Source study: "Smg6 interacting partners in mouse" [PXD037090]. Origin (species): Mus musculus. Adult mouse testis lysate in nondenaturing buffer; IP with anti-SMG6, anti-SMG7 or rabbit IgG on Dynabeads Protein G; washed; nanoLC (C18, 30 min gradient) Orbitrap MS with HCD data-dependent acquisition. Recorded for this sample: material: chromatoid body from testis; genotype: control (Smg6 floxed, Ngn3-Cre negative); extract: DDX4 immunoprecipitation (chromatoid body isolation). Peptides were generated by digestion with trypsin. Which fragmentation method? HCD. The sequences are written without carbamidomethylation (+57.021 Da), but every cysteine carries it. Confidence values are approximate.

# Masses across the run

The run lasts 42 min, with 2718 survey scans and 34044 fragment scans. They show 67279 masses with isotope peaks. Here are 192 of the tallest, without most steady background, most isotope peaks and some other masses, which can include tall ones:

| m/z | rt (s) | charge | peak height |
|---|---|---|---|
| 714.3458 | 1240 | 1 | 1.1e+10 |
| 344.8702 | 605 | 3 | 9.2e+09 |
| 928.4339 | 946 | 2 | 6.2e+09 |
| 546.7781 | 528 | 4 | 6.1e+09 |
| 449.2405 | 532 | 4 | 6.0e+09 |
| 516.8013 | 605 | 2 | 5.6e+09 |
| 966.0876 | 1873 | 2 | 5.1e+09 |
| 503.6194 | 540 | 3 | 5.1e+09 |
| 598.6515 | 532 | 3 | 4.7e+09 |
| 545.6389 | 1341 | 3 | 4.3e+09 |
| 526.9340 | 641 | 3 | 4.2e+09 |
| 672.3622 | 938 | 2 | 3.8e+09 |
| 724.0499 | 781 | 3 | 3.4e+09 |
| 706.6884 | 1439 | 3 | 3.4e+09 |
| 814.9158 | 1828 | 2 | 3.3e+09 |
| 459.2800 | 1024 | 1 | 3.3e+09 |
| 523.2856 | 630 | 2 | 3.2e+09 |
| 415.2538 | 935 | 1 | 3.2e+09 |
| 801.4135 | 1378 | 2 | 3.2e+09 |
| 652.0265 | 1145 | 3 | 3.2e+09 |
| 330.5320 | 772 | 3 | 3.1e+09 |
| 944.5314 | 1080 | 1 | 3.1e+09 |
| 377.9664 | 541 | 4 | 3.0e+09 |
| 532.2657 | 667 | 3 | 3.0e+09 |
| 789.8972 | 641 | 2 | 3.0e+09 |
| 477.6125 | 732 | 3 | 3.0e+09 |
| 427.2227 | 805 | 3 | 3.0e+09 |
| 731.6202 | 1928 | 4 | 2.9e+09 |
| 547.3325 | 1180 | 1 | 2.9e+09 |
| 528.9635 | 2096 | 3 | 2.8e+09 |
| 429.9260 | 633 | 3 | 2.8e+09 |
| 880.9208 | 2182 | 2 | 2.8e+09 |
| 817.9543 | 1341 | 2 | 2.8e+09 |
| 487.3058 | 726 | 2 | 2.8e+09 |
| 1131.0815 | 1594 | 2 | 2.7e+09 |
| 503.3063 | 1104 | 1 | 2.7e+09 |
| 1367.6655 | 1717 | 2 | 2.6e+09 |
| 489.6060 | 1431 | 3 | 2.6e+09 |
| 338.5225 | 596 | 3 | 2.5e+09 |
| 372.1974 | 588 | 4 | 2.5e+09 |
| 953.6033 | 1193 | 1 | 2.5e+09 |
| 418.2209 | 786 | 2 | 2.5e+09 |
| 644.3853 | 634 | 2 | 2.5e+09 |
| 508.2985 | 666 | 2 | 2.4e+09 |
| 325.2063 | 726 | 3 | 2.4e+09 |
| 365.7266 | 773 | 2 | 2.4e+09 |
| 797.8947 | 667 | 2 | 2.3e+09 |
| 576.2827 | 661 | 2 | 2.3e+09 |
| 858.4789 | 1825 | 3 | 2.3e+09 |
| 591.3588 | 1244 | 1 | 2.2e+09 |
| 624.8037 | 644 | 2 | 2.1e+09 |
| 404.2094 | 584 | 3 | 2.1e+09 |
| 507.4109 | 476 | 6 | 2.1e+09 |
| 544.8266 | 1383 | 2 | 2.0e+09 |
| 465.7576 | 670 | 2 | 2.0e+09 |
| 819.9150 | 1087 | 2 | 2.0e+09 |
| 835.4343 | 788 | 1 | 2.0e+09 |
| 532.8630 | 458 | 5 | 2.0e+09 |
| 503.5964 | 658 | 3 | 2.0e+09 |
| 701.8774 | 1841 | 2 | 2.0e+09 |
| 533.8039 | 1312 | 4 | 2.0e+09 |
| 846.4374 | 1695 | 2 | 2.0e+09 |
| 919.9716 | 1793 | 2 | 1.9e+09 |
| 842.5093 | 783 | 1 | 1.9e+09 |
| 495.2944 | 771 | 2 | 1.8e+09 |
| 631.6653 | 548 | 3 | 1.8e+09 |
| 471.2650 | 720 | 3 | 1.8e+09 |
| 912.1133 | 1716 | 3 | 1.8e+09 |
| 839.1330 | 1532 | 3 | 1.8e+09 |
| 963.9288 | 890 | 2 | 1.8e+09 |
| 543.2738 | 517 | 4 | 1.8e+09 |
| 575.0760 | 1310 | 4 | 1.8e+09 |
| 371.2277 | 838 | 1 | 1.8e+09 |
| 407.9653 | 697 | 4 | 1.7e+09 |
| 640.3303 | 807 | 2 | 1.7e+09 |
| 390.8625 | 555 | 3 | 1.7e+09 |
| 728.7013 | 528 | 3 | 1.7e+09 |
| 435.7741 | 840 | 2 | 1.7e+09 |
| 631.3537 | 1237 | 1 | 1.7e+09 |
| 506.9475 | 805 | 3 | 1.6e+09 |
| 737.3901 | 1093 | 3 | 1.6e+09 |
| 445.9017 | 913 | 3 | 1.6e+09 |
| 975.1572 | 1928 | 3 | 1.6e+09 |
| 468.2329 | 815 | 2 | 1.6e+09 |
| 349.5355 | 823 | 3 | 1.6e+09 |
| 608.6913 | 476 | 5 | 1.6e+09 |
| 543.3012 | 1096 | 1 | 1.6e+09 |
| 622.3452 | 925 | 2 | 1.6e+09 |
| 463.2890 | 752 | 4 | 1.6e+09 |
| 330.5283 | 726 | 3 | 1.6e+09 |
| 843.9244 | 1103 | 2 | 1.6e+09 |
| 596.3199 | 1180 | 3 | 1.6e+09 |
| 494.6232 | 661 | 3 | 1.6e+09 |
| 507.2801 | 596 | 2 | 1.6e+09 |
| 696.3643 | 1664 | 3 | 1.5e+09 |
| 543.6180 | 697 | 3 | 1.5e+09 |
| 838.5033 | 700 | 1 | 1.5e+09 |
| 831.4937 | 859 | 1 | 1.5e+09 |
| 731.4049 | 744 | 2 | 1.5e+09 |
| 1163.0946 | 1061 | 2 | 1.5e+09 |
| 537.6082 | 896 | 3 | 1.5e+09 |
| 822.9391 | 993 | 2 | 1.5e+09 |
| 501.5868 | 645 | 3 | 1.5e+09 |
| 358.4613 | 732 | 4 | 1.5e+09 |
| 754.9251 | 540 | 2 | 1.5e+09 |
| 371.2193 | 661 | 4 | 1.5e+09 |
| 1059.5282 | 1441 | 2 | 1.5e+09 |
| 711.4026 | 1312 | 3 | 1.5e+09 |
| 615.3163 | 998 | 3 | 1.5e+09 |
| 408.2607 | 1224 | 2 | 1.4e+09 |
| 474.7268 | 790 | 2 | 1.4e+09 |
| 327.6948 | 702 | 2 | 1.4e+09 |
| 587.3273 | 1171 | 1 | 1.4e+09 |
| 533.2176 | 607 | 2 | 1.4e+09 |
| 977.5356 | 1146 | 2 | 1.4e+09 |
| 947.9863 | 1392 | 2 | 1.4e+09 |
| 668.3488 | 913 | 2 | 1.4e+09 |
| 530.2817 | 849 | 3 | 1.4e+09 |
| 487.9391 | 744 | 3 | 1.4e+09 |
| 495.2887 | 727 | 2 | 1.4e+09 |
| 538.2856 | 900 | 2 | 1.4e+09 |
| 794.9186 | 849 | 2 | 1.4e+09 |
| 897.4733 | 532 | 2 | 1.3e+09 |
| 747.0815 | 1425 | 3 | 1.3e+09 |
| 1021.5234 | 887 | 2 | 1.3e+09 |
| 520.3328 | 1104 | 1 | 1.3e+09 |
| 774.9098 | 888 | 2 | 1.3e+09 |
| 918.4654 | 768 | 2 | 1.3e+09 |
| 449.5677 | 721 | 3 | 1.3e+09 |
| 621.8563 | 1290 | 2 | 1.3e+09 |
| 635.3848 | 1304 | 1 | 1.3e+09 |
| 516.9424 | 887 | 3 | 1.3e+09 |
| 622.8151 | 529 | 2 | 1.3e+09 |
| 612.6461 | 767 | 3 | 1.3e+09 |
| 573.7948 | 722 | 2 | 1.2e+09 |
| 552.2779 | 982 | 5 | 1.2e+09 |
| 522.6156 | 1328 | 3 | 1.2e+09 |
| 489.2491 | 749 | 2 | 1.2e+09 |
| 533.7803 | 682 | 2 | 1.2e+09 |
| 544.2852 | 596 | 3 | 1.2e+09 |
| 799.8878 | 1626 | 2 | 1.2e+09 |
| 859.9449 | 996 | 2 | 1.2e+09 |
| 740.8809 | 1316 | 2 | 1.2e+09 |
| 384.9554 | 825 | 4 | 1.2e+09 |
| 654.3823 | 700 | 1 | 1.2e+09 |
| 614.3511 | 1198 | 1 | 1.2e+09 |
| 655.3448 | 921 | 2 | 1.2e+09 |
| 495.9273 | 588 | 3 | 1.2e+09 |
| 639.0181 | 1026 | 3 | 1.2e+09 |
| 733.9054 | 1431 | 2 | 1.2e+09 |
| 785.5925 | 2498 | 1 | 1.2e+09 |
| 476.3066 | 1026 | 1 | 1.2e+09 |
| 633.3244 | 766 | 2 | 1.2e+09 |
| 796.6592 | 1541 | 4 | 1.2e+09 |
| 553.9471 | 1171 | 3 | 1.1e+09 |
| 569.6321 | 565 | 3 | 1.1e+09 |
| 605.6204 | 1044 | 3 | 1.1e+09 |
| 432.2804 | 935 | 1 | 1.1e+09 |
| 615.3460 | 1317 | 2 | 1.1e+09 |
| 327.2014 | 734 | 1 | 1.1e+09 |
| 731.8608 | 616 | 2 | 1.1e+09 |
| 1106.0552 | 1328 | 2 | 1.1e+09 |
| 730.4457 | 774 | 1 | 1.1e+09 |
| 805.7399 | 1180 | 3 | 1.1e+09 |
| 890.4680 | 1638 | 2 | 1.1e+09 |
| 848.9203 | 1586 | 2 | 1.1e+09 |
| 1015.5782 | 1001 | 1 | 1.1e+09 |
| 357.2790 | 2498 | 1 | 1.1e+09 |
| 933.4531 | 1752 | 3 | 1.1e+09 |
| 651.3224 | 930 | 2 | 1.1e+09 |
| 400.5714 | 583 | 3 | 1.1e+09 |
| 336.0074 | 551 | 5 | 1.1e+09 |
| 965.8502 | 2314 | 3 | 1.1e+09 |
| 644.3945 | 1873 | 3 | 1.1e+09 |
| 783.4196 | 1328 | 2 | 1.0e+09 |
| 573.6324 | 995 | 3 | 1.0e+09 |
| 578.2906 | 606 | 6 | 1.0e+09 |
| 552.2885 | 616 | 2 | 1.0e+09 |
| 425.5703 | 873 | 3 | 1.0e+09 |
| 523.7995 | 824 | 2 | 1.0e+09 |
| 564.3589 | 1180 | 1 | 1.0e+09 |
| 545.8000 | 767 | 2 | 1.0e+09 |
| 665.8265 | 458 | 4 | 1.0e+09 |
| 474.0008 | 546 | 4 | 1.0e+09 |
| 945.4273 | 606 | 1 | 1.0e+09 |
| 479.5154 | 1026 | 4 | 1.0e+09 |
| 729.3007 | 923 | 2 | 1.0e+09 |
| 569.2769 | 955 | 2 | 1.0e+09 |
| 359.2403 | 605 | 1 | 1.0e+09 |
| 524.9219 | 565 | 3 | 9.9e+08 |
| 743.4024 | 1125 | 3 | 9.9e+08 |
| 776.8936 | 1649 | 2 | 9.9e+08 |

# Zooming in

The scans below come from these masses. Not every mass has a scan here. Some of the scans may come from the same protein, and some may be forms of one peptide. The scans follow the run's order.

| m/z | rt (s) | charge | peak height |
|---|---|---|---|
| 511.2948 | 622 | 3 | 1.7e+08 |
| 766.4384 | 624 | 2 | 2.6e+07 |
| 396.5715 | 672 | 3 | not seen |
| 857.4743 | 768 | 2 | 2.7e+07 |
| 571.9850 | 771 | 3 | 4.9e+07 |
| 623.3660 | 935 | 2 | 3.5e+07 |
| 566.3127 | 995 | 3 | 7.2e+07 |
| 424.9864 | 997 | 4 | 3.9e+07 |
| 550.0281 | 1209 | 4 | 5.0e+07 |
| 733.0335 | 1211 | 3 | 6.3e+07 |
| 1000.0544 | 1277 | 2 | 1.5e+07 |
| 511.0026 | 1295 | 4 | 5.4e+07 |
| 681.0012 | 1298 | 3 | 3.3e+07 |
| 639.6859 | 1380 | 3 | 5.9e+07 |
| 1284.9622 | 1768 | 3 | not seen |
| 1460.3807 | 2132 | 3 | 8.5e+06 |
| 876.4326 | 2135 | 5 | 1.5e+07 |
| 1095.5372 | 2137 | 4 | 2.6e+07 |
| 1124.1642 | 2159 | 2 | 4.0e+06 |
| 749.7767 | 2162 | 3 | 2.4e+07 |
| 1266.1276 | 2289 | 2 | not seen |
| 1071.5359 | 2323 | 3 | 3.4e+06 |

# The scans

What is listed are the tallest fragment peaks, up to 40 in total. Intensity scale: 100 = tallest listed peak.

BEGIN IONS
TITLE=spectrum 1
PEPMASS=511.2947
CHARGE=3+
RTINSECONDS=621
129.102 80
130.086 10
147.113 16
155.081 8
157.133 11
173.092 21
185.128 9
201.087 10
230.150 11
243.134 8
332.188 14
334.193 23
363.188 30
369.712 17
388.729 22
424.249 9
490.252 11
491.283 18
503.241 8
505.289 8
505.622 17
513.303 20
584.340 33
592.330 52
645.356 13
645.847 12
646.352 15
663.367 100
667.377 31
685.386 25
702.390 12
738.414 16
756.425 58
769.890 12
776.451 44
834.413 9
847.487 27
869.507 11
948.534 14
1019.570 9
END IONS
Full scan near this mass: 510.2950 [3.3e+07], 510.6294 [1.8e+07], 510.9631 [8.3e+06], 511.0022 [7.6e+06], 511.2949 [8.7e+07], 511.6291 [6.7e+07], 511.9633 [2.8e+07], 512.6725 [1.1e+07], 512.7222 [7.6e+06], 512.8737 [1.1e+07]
Top hit: KLEAAATALATKSEK
Confidence: 99%
Source protein: Large ribosomal subunit protein uL4 (Rpl4, Q9D8E6)
Peak identities:
ion	m/z
y1-H2O	129.102
y1-NH3	130.086
y1	147.113
internal AL-CO	157.133
y3-H2O^2+	173.092
internal AL	185.128
internal EA	201.087
internal TK	230.150
internal LE	243.134
y6^2+	332.188
b7-H2O^2+	334.193
y3	363.188
b8-H2O^2+	369.712
y7^2+	388.729
y8^2+	424.249
y4	491.283
parent-H2O^3+	505.289
parent-NH3^3+	505.622
b5	513.303
b6	584.340
y5	592.330
y6-H2O	645.356
y13^2+	645.847
y13^2+ M+1	646.352
y6	663.367
b7-H2O	667.377
b7	685.386
y14^2+	702.390
b8-H2O	738.414
b8	756.425
y7	776.451
y8	847.487
b9	869.507
y9	948.534
y10	1019.570

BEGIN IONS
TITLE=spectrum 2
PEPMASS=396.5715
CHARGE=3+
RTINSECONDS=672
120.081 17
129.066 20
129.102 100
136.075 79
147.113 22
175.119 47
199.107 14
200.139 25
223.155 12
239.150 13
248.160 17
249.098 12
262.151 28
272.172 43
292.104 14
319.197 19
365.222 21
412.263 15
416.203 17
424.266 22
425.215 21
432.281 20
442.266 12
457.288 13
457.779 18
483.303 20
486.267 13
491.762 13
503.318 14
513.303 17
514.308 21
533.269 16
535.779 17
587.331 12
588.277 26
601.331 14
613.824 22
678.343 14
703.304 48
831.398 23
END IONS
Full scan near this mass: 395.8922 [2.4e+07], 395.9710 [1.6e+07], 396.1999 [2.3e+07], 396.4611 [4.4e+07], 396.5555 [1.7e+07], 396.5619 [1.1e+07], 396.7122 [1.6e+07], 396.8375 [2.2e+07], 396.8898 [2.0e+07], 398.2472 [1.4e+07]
Compared with scan 1, this peptide measures about 344.17 Da lighter. Shared peaks include that scan's b5 and y1. Moved by the same mass: scan 1's y5 to 248.160 (y2 here), y6 to 319.197 (y3 here), y7 to 432.281 (y4 here), y8 to 503.318 (y5 here).
Top hit: KLEAAATALATK
Confidence: 90%
Source protein: Large ribosomal subunit protein uL4 (Rpl4, Q9D8E6)
Peak identities:
ion	m/z
y1-H2O	129.102
y1	147.113
y2	248.160
y3	319.197
y4	432.281
b4	442.266
y5	503.318
b5	513.303
Another precursor seems to contribute: GANLKDYYSR (3+), giving b2 129.066, y1 175.119, y2 262.151, y3 425.215, y4 588.277, y5 703.304, y6 831.398

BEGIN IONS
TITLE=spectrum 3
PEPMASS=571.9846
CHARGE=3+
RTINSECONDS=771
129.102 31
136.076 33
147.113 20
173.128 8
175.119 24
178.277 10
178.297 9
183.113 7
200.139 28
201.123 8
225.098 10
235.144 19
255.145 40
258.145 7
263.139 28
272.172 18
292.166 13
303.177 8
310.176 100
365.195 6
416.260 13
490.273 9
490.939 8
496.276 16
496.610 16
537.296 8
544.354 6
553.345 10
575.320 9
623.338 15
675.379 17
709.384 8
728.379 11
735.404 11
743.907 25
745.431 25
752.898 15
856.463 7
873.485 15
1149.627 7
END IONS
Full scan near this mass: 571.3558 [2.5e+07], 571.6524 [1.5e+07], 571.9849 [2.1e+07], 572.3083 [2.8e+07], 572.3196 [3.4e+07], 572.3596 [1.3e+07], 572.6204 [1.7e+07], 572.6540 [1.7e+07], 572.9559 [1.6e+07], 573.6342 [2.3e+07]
Top hit: NIHSLYLQSNKIQR
Confidence: 99%
Source protein: Leucine-rich repeat-containing protein 46 (Lrrc46, Q9DAP0)
Peak identities:
ion	m/z
Imm-Y	136.076
y1	175.119
a2	200.139
y2	303.177
b3	365.195
y3	416.260
y12^3+	496.276
y12^3+ M+1	496.610
y4	544.354
y9^2+	575.320
y11^2+	675.379
y12^2+	743.907
y6	745.431
y7-NH3	856.463
y7	873.485
y9	1149.627

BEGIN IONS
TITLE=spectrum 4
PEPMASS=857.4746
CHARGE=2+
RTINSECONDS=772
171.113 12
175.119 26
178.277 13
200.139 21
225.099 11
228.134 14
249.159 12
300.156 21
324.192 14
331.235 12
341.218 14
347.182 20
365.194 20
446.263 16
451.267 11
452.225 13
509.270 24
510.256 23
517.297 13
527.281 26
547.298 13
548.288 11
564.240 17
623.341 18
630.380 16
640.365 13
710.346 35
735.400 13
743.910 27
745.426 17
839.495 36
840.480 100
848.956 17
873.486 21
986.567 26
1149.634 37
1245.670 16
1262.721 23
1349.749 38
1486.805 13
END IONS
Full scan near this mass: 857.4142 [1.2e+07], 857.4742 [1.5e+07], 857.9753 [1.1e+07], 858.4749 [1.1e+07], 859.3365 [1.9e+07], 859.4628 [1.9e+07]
The same neutral mass as scan 3, in a different charge state and at about the same time. Recurring here: scan 3's b3, y1, y6, y7, y9 and y12^2+.
Top hit: NIHSLYLQSNKIQR
Confidence: 99%
Source protein: Leucine-rich repeat-containing protein 46 (Lrrc46, Q9DAP0)
Peak identities:
ion	m/z
y1	175.119
a2	200.139
internal HS	225.099
b2	228.134
b3-H2O	347.182
b3	365.194
internal IHSL	451.267
b4	452.225
b5-H2O	547.298
b5-NH3	548.288
y10-NH3^2+	623.341
y12-NH3^2+	735.400
y12^2+	743.910
y6	745.426
parent-NH3^2+	848.956
y7	873.486
y8	986.567
y9	1149.634
y10	1262.721
y11	1349.749
y12	1486.805

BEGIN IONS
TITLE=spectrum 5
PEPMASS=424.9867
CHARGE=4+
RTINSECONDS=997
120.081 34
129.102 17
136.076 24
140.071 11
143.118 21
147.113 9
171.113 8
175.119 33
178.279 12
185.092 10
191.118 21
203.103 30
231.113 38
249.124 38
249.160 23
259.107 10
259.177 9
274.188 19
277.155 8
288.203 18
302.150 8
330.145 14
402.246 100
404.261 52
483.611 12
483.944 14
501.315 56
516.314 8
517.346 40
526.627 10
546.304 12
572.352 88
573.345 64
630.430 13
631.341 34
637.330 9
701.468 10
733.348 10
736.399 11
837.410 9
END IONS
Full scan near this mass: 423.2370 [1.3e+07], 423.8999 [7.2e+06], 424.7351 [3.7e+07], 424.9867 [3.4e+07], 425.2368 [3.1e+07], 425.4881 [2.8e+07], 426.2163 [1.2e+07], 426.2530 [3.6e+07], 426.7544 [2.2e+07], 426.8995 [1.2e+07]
Top hit: TEEGVHITEALITKR
Confidence: 90%
Source protein: Leucine-rich repeat-containing protein 46 (Lrrc46, Q9DAP0)
Peak identities:
ion	m/z
y1	175.119
a2	203.103
y4^2+	259.177
y3	404.261
y4	517.346
y5	630.430
y6	701.468

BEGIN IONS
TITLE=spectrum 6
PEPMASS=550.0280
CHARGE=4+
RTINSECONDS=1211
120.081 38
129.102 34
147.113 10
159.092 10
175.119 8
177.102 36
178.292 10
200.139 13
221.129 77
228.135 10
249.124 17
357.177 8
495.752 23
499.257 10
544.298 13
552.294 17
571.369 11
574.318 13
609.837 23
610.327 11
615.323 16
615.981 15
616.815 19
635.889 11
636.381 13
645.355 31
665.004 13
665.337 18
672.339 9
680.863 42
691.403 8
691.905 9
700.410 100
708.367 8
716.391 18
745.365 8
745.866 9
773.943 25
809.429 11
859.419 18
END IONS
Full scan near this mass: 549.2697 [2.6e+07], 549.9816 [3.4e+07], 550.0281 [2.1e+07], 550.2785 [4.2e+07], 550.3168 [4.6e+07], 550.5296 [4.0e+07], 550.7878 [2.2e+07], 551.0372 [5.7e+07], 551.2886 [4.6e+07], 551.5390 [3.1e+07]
Top hit: GFFKDLEQELHQHQERR
Confidence: 99%
Source protein: Leucine-rich repeat-containing protein 46 (Lrrc46, Q9DAP0)
Peak identities:
ion	m/z
Imm-F	120.081
y1	175.119
a2	177.102
y7^2+	495.752
y8^2+	552.294
y14^3+	615.981
y9^2+	616.815
y15^3+	665.004
y15^3+ M+1	665.337
b6	708.367
y11^2+	745.365
y11^2+ M+1	745.866
y13^2+	859.419

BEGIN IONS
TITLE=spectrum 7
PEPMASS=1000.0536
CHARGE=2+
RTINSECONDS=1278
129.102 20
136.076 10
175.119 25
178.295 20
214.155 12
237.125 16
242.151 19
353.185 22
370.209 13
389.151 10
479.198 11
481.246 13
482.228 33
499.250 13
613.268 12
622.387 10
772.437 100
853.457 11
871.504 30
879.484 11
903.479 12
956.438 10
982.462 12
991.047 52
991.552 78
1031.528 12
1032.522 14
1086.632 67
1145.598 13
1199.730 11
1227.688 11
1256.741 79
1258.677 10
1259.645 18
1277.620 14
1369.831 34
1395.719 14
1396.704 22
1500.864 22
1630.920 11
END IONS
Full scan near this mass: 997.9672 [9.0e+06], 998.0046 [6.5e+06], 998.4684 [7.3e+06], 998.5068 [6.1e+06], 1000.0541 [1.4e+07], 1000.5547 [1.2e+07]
Top hit: QLQEMLGLSKVPVTQATR
Confidence: 99%
Source protein: Protein transport protein Sec23A (Sec23a, Q01405)
Peak identities:
ion	m/z
y1	175.119
a2	214.155
b2	242.151
b3-NH3	353.185
b3	370.209
internal QEM	389.151
b4-H2O	481.246
b4-NH3	482.228
b4	499.250
b5-NH3	613.268
y7	772.437
b16-H2O^2+	853.457
y8	871.504
y16^2+	879.484
parent-H2O^2+	991.047
parent-NH3^2+	991.552
y10	1086.632
y11	1199.730
b11	1227.688
y12	1256.741
y13	1369.831
y14	1500.864

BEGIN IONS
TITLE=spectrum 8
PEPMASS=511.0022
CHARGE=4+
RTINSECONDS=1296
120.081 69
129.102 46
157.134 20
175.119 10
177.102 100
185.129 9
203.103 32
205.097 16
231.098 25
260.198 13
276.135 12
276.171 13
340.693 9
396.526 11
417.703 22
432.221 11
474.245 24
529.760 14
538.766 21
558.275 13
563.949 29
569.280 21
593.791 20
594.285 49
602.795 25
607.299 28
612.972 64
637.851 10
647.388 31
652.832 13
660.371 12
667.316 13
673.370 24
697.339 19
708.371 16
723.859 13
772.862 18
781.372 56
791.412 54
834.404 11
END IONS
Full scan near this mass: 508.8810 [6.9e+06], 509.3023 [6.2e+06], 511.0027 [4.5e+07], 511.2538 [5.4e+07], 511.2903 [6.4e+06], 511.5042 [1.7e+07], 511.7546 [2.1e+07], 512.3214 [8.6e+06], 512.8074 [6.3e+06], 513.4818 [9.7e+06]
Against scan 6, this peptide measures about 156.10 Da lighter. The peaks in common include that scan's b6 and y1. Moved by the same mass, divided by the ion's charge: that scan's y7^2+ to 417.703 (y6^2+ here), y8^2+ to 474.245 (y7^2+ here), y9^2+ to 538.766 (y8^2+ here), y11^2+ to 667.316 (y10^2+ here), y13^2+ to 781.372 (y12^2+ here).
Top hit: GFFKDLEQELHQHQER
Confidence: 99%
Source protein: Leucine-rich repeat-containing protein 46 (Lrrc46, Q9DAP0)
Peak identities:
ion	m/z
Imm-F	120.081
y1	175.119
a2	177.102
b2	205.097
y4-H2O^2+	276.135
internal FK	276.171
y6^2+	417.703
y3	432.221
y7^2+	474.245
y8-H2O^2+	529.760
y8^2+	538.766
y13^3+	563.949
y4	569.280
y9-H2O^2+	593.791
y9-NH3^2+	594.285
y9^2+	602.795
y14^3+	612.972
y10^2+	667.316
y5	697.339
b6	708.371
y11^2+	723.859
y12-NH3^2+	772.862
y12^2+	781.372
y6	834.404

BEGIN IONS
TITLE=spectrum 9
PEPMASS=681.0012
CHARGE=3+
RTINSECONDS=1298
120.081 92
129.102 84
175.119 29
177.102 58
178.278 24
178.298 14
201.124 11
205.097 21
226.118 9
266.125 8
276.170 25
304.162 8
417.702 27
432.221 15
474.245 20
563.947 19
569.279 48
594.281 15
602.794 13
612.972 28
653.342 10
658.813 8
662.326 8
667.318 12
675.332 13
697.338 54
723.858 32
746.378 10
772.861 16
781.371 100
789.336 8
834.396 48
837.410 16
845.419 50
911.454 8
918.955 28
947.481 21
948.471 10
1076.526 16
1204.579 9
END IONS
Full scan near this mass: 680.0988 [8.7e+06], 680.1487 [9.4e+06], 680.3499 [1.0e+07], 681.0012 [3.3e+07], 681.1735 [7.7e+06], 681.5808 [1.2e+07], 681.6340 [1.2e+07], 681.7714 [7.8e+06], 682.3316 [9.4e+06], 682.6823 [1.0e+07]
The same neutral mass as scan 8, in a different charge state and at about the same time. The peaks in common include scan 8's y6^2+, y7^2+, y9^2+, y10^2+, y11^2+, y12^2+, y13^3+ and y14^3+.
Top hit: GFFKDLEQELHQHQER
Confidence: 99%
Source protein: Leucine-rich repeat-containing protein 46 (Lrrc46, Q9DAP0)
Peak identities:
ion	m/z
Imm-F	120.081
y1	175.119
a2	177.102
b2	205.097
internal HQ	266.125
internal FK	276.170
y2	304.162
y6^2+	417.702
y3	432.221
y7^2+	474.245
y13^3+	563.947
y4	569.279
y9-NH3^2+	594.281
y9^2+	602.794
y14^3+	612.972
y10^2+	667.318
parent-NH3^3+	675.332
y5	697.338
y11^2+	723.858
y12-NH3^2+	772.861
y12^2+	781.371
y6	834.396
b7	837.410
y13^2+	845.419
y14^2+	918.955
y7	947.481
y8	1076.526
y9	1204.579

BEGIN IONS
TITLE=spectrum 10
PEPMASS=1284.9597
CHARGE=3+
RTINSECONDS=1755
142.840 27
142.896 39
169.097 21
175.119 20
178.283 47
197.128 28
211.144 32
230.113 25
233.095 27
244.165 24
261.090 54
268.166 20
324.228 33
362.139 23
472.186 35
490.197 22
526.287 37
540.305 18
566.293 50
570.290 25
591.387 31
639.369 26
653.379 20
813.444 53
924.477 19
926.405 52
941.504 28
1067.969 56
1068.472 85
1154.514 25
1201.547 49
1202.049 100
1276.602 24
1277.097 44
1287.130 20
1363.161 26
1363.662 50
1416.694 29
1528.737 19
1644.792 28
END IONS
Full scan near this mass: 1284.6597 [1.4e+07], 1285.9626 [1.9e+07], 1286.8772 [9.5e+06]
Top hit: METQPVLTDLPLLPAVPMAGDCSSTATDQPGKESAPK
Confidence: 90%
Source protein: Leucine-rich repeat-containing protein 46 (Lrrc46, Q9DAP0)
Peak identities:
ion	m/z
a2	233.095
y2	244.165
b2	261.090
internal PAV	268.166
internal LPL	324.228
b3	362.139
b4-H2O	472.186
b4	490.197
internal PVLTD	526.287
y11-H2O^2+	570.290
internal PLLPAV	591.387
internal PVLTDL	639.369
y8	813.444
y9-NH3	924.477
y9	941.504
y21^2+	1067.969
y21^2+ M+1	1068.472
y24^2+	1201.547
y24^2+ M+1	1202.049
y27^2+	1363.161
y27^2+ M+1	1363.662
y14	1416.694

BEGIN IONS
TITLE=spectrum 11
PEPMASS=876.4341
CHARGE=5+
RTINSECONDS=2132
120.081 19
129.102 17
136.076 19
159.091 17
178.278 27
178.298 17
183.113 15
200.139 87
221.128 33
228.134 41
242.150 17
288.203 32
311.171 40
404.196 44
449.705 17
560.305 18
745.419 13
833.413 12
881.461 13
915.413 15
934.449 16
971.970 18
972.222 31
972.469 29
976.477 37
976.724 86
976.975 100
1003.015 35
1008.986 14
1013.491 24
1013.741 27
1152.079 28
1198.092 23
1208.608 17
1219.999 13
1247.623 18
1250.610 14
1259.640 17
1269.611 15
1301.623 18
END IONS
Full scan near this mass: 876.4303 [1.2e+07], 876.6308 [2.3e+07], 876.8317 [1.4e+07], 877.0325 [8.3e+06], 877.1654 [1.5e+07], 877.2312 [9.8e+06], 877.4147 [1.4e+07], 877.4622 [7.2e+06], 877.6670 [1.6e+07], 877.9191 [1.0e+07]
Top hit: NLTFPGDEDLSEKMFHTLGELETVRLDGEGITCIGNLEK
Confidence: 60%
Close rivals: other (confidence 40%)
Source protein: Leucine-rich repeat-containing protein 46 (Lrrc46, Q9DAP0), if the peptide is right
Peak identities:
ion	m/z
Imm-F	120.081
y1-H2O	129.102
a2	200.139
b2	228.134
b3-H2O	311.171
y5	560.305
y7	833.413
y8	934.449
y21^2+	1152.079
y22^2+	1208.608
y23-NH3^2+	1250.610
y35^3+	1301.623

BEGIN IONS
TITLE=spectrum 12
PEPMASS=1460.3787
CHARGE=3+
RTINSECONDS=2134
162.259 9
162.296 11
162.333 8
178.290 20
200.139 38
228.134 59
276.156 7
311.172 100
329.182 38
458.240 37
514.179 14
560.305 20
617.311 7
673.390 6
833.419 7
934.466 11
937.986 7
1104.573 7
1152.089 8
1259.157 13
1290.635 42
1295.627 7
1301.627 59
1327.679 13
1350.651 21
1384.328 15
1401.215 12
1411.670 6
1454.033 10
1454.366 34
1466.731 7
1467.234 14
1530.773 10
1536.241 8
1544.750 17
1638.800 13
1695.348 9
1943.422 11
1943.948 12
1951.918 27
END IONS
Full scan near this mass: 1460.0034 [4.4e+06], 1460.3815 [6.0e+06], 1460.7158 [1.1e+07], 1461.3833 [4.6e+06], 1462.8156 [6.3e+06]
Top hit: NLTFPGDEDLSEKMFHTLGELETVRLDGEGITCIGNLEK picked at isotope +1
Confidence: 99%
Source protein: Leucine-rich repeat-containing protein 46 (Lrrc46, Q9DAP0)
Peak identities:
ion	m/z
a2	200.139
b2	228.134
y2	276.156
b3-H2O	311.172
b3	329.182
b4-H2O	458.240
internal PGDED	514.179
y5	560.305
y11^2+	617.311
y6	673.390
y7	833.419
y8	934.466
y17^2+	937.986
y10	1104.573
y21^2+	1152.089
y23^2+	1259.157
y12	1290.635
y24^2+	1327.679
y36^3+	1350.651
y37^3+	1384.328
y25^2+	1401.215
parent-H2O^3+	1454.033
parent-NH3^3+	1454.366
y26^2+	1466.731
y26^2+ M+1	1467.234
y27^2+	1530.773
b27-NH3^2+	1536.241
b27^2+	1544.750
y30^2+	1695.348
y35-NH3^2+	1943.422

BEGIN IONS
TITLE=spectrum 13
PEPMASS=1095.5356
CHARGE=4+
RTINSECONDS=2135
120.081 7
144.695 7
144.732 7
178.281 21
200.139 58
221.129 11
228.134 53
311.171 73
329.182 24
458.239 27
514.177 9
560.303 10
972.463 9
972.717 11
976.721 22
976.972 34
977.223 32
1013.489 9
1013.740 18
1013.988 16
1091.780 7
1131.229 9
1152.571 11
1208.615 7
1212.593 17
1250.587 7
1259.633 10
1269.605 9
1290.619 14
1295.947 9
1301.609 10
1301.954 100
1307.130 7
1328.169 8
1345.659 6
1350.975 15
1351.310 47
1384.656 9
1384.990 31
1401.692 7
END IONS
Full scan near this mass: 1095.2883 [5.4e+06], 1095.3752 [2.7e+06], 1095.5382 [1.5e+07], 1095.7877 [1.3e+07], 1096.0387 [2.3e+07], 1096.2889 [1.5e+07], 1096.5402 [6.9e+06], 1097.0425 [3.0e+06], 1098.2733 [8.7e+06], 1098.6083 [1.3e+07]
Top hit: NLTFPGDEDLSEKMFHTLGELETVRLDGEGITCIGNLEK picked at isotope +1
Confidence: 35%
Close rivals: other (confidence 65%)
Source protein: Leucine-rich repeat-containing protein 46 (Lrrc46, Q9DAP0), if the peptide is right
Peak identities:
ion	m/z
Imm-F	120.081
a2	200.139
b2	228.134
b3-H2O	311.171
b3	329.182
b4-H2O	458.239
internal PGDED	514.177
y5	560.303
y22^2+	1208.615
y12	1290.619
y35^3+	1301.609
y35^3+ M+1	1301.954

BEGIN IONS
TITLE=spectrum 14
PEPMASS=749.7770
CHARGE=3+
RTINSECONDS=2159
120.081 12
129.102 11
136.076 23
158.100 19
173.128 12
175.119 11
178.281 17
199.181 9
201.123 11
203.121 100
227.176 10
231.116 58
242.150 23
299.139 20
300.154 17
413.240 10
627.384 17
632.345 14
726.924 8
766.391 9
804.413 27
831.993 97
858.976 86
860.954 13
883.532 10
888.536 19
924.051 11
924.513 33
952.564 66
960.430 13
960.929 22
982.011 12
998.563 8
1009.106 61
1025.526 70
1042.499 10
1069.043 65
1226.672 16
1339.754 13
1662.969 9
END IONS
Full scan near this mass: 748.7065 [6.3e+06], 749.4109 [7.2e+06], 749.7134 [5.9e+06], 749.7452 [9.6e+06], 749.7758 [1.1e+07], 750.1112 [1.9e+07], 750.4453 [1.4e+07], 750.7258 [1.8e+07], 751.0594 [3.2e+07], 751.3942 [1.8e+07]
Top hit: MVIGALPLLLDLDKQPILER
Confidence: 99%
Source protein: Leucine-rich repeat-containing protein 46 (Lrrc46, Q9DAP0)
Peak identities:
ion	m/z
y1	175.119
internal LL-CO	199.181
a2	203.121
internal LL	227.176
b2	231.116
internal IGA	242.150
y5	627.384
y12^2+	726.924
y14^2+	831.993
y7	883.532
y15^2+	888.536
y16^2+	924.051
y17^2+	952.564
y8	998.563
y18^2+	1009.106
y10	1226.672
y11	1339.754
y14	1662.969

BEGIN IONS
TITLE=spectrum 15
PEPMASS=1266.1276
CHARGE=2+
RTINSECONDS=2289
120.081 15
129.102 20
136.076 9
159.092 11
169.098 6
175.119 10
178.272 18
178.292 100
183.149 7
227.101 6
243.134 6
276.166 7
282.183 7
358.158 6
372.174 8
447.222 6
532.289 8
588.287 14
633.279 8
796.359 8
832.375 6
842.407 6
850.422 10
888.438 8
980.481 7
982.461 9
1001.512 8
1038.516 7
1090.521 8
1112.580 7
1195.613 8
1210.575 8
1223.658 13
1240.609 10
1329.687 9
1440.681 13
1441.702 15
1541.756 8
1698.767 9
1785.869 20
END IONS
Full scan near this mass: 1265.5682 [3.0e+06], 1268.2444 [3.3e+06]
Top hit: FQEDLISSAVAELNYGLCLMTR picked at isotope +1
Confidence: 80%
Close rivals: other (confidence 20%)
Source protein: Transcriptional regulator QRICH1 (Qrich1, Q3UA37), if the peptide is right
Peak identities:
ion	m/z
Imm-F	120.081
Imm-Y	136.076
y1	175.119
y2	276.166
b5	633.279
y7	850.422
b10	1090.521
y10	1240.609
y12	1440.681

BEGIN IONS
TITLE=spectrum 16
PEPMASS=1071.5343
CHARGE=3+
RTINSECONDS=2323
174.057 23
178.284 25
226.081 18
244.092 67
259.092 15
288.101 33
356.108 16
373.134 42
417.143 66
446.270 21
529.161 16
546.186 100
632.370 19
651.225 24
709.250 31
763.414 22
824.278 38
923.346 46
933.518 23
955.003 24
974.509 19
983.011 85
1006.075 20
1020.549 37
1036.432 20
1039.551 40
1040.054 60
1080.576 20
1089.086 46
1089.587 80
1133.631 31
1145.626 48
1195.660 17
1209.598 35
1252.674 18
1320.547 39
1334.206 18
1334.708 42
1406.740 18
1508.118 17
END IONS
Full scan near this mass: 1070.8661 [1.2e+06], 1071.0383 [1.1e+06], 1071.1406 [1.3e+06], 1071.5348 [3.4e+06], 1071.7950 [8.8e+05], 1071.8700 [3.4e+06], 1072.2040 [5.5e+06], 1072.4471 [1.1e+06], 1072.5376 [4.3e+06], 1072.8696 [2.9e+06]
Top hit: (ac)-MNEEYDVIVLGTGLTECILSGIMSVNGKK
Confidence: 99%
Source protein: Rab GDP dissociation inhibitor beta (Gdi2, Q61598)
Peak identities:
ion	m/z
b1	174.057
internal NE-H2O	226.081
internal NE	244.092
internal EE	259.092
b2	288.101
internal NEE	373.134
b3	417.143
y4	446.270
b4-NH3	529.161
b4	546.186
y6	632.370
b5	709.250
y7	763.414
b6	824.278
b7	923.346
y9	933.518
y19^2+	983.011
y10	1020.549
b8	1036.432
y20^2+	1039.551
y20^2+ M+1	1040.054
y21-NH3^2+	1080.576
y21^2+	1089.086
y21^2+ M+1	1089.587
y11	1133.631
y22^2+	1145.626
y24^2+	1252.674
y25^2+	1334.206
y25^2+ M+1	1334.708
y13	1406.740

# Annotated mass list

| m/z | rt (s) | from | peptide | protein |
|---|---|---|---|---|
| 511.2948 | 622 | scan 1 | KLEAAATALATKSEK | Rpl4 |
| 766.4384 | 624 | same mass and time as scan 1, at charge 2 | KLEAAATALATKSEK | Rpl4 |
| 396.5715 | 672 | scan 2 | KLEAAATALATK | Rpl4 |
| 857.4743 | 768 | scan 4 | NIHSLYLQSNKIQR | Lrrc46 |
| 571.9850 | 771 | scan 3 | NIHSLYLQSNKIQR | Lrrc46 |
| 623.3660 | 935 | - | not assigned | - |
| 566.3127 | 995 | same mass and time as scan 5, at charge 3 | TEEGVHITEALITKR | Lrrc46 |
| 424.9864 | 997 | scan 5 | TEEGVHITEALITKR | Lrrc46 |
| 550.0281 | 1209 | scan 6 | GFFKDLEQELHQHQERR | Lrrc46 |
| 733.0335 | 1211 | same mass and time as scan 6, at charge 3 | GFFKDLEQELHQHQERR | Lrrc46 |
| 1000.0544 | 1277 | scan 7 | QLQEMLGLSKVPVTQATR | Sec23a |
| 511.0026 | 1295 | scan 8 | GFFKDLEQELHQHQER | Lrrc46 |
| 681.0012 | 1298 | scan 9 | GFFKDLEQELHQHQER | Lrrc46 |
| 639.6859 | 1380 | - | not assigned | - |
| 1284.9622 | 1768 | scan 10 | METQPVLTDLPLLPAVPMAGDCSSTATDQPGKESAPK | Lrrc46 |
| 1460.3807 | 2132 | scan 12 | NLTFPGDEDLSEKMFHTLGELETVRLDGEGITCIGNLEK picked at isotope +1 | Lrrc46 |
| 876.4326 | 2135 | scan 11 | NLTFPGDEDLSEKMFHTLGELETVRLDGEGITCIGNLEK (uncertain) | Lrrc46, if the peptide is right |
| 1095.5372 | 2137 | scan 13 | NLTFPGDEDLSEKMFHTLGELETVRLDGEGITCIGNLEK picked at isotope +1 (only a guess) | Lrrc46, if the peptide is right |
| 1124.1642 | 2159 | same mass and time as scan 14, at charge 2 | MVIGALPLLLDLDKQPILER | Lrrc46 |
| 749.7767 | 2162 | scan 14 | MVIGALPLLLDLDKQPILER | Lrrc46 |
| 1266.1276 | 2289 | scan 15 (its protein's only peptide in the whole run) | FQEDLISSAVAELNYGLCLMTR picked at isotope +1 (uncertain) | Qrich1, if the peptide is right (rests on one peptide) |
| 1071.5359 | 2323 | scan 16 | (ac)-MNEEYDVIVLGTGLTECILSGIMSVNGKK | Gdi2 |

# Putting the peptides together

- Scans 1 and 2: 2 peptides of Large ribosomal subunit protein uL4 (Rpl4, Q9D8E6). These scans cover residues 353-367 of its 419 residues.
- Scans 3, 4, 5, 6, 8, 9, 10, 12 and 14: 7 peptides of Leucine-rich repeat-containing protein 46 (Lrrc46, Q9DAP0). These scans cover residues 15-68, 71-84, 157-176, 204-220 and 232-268 of its 323 residues. Scans 11 and 13 may belong here too.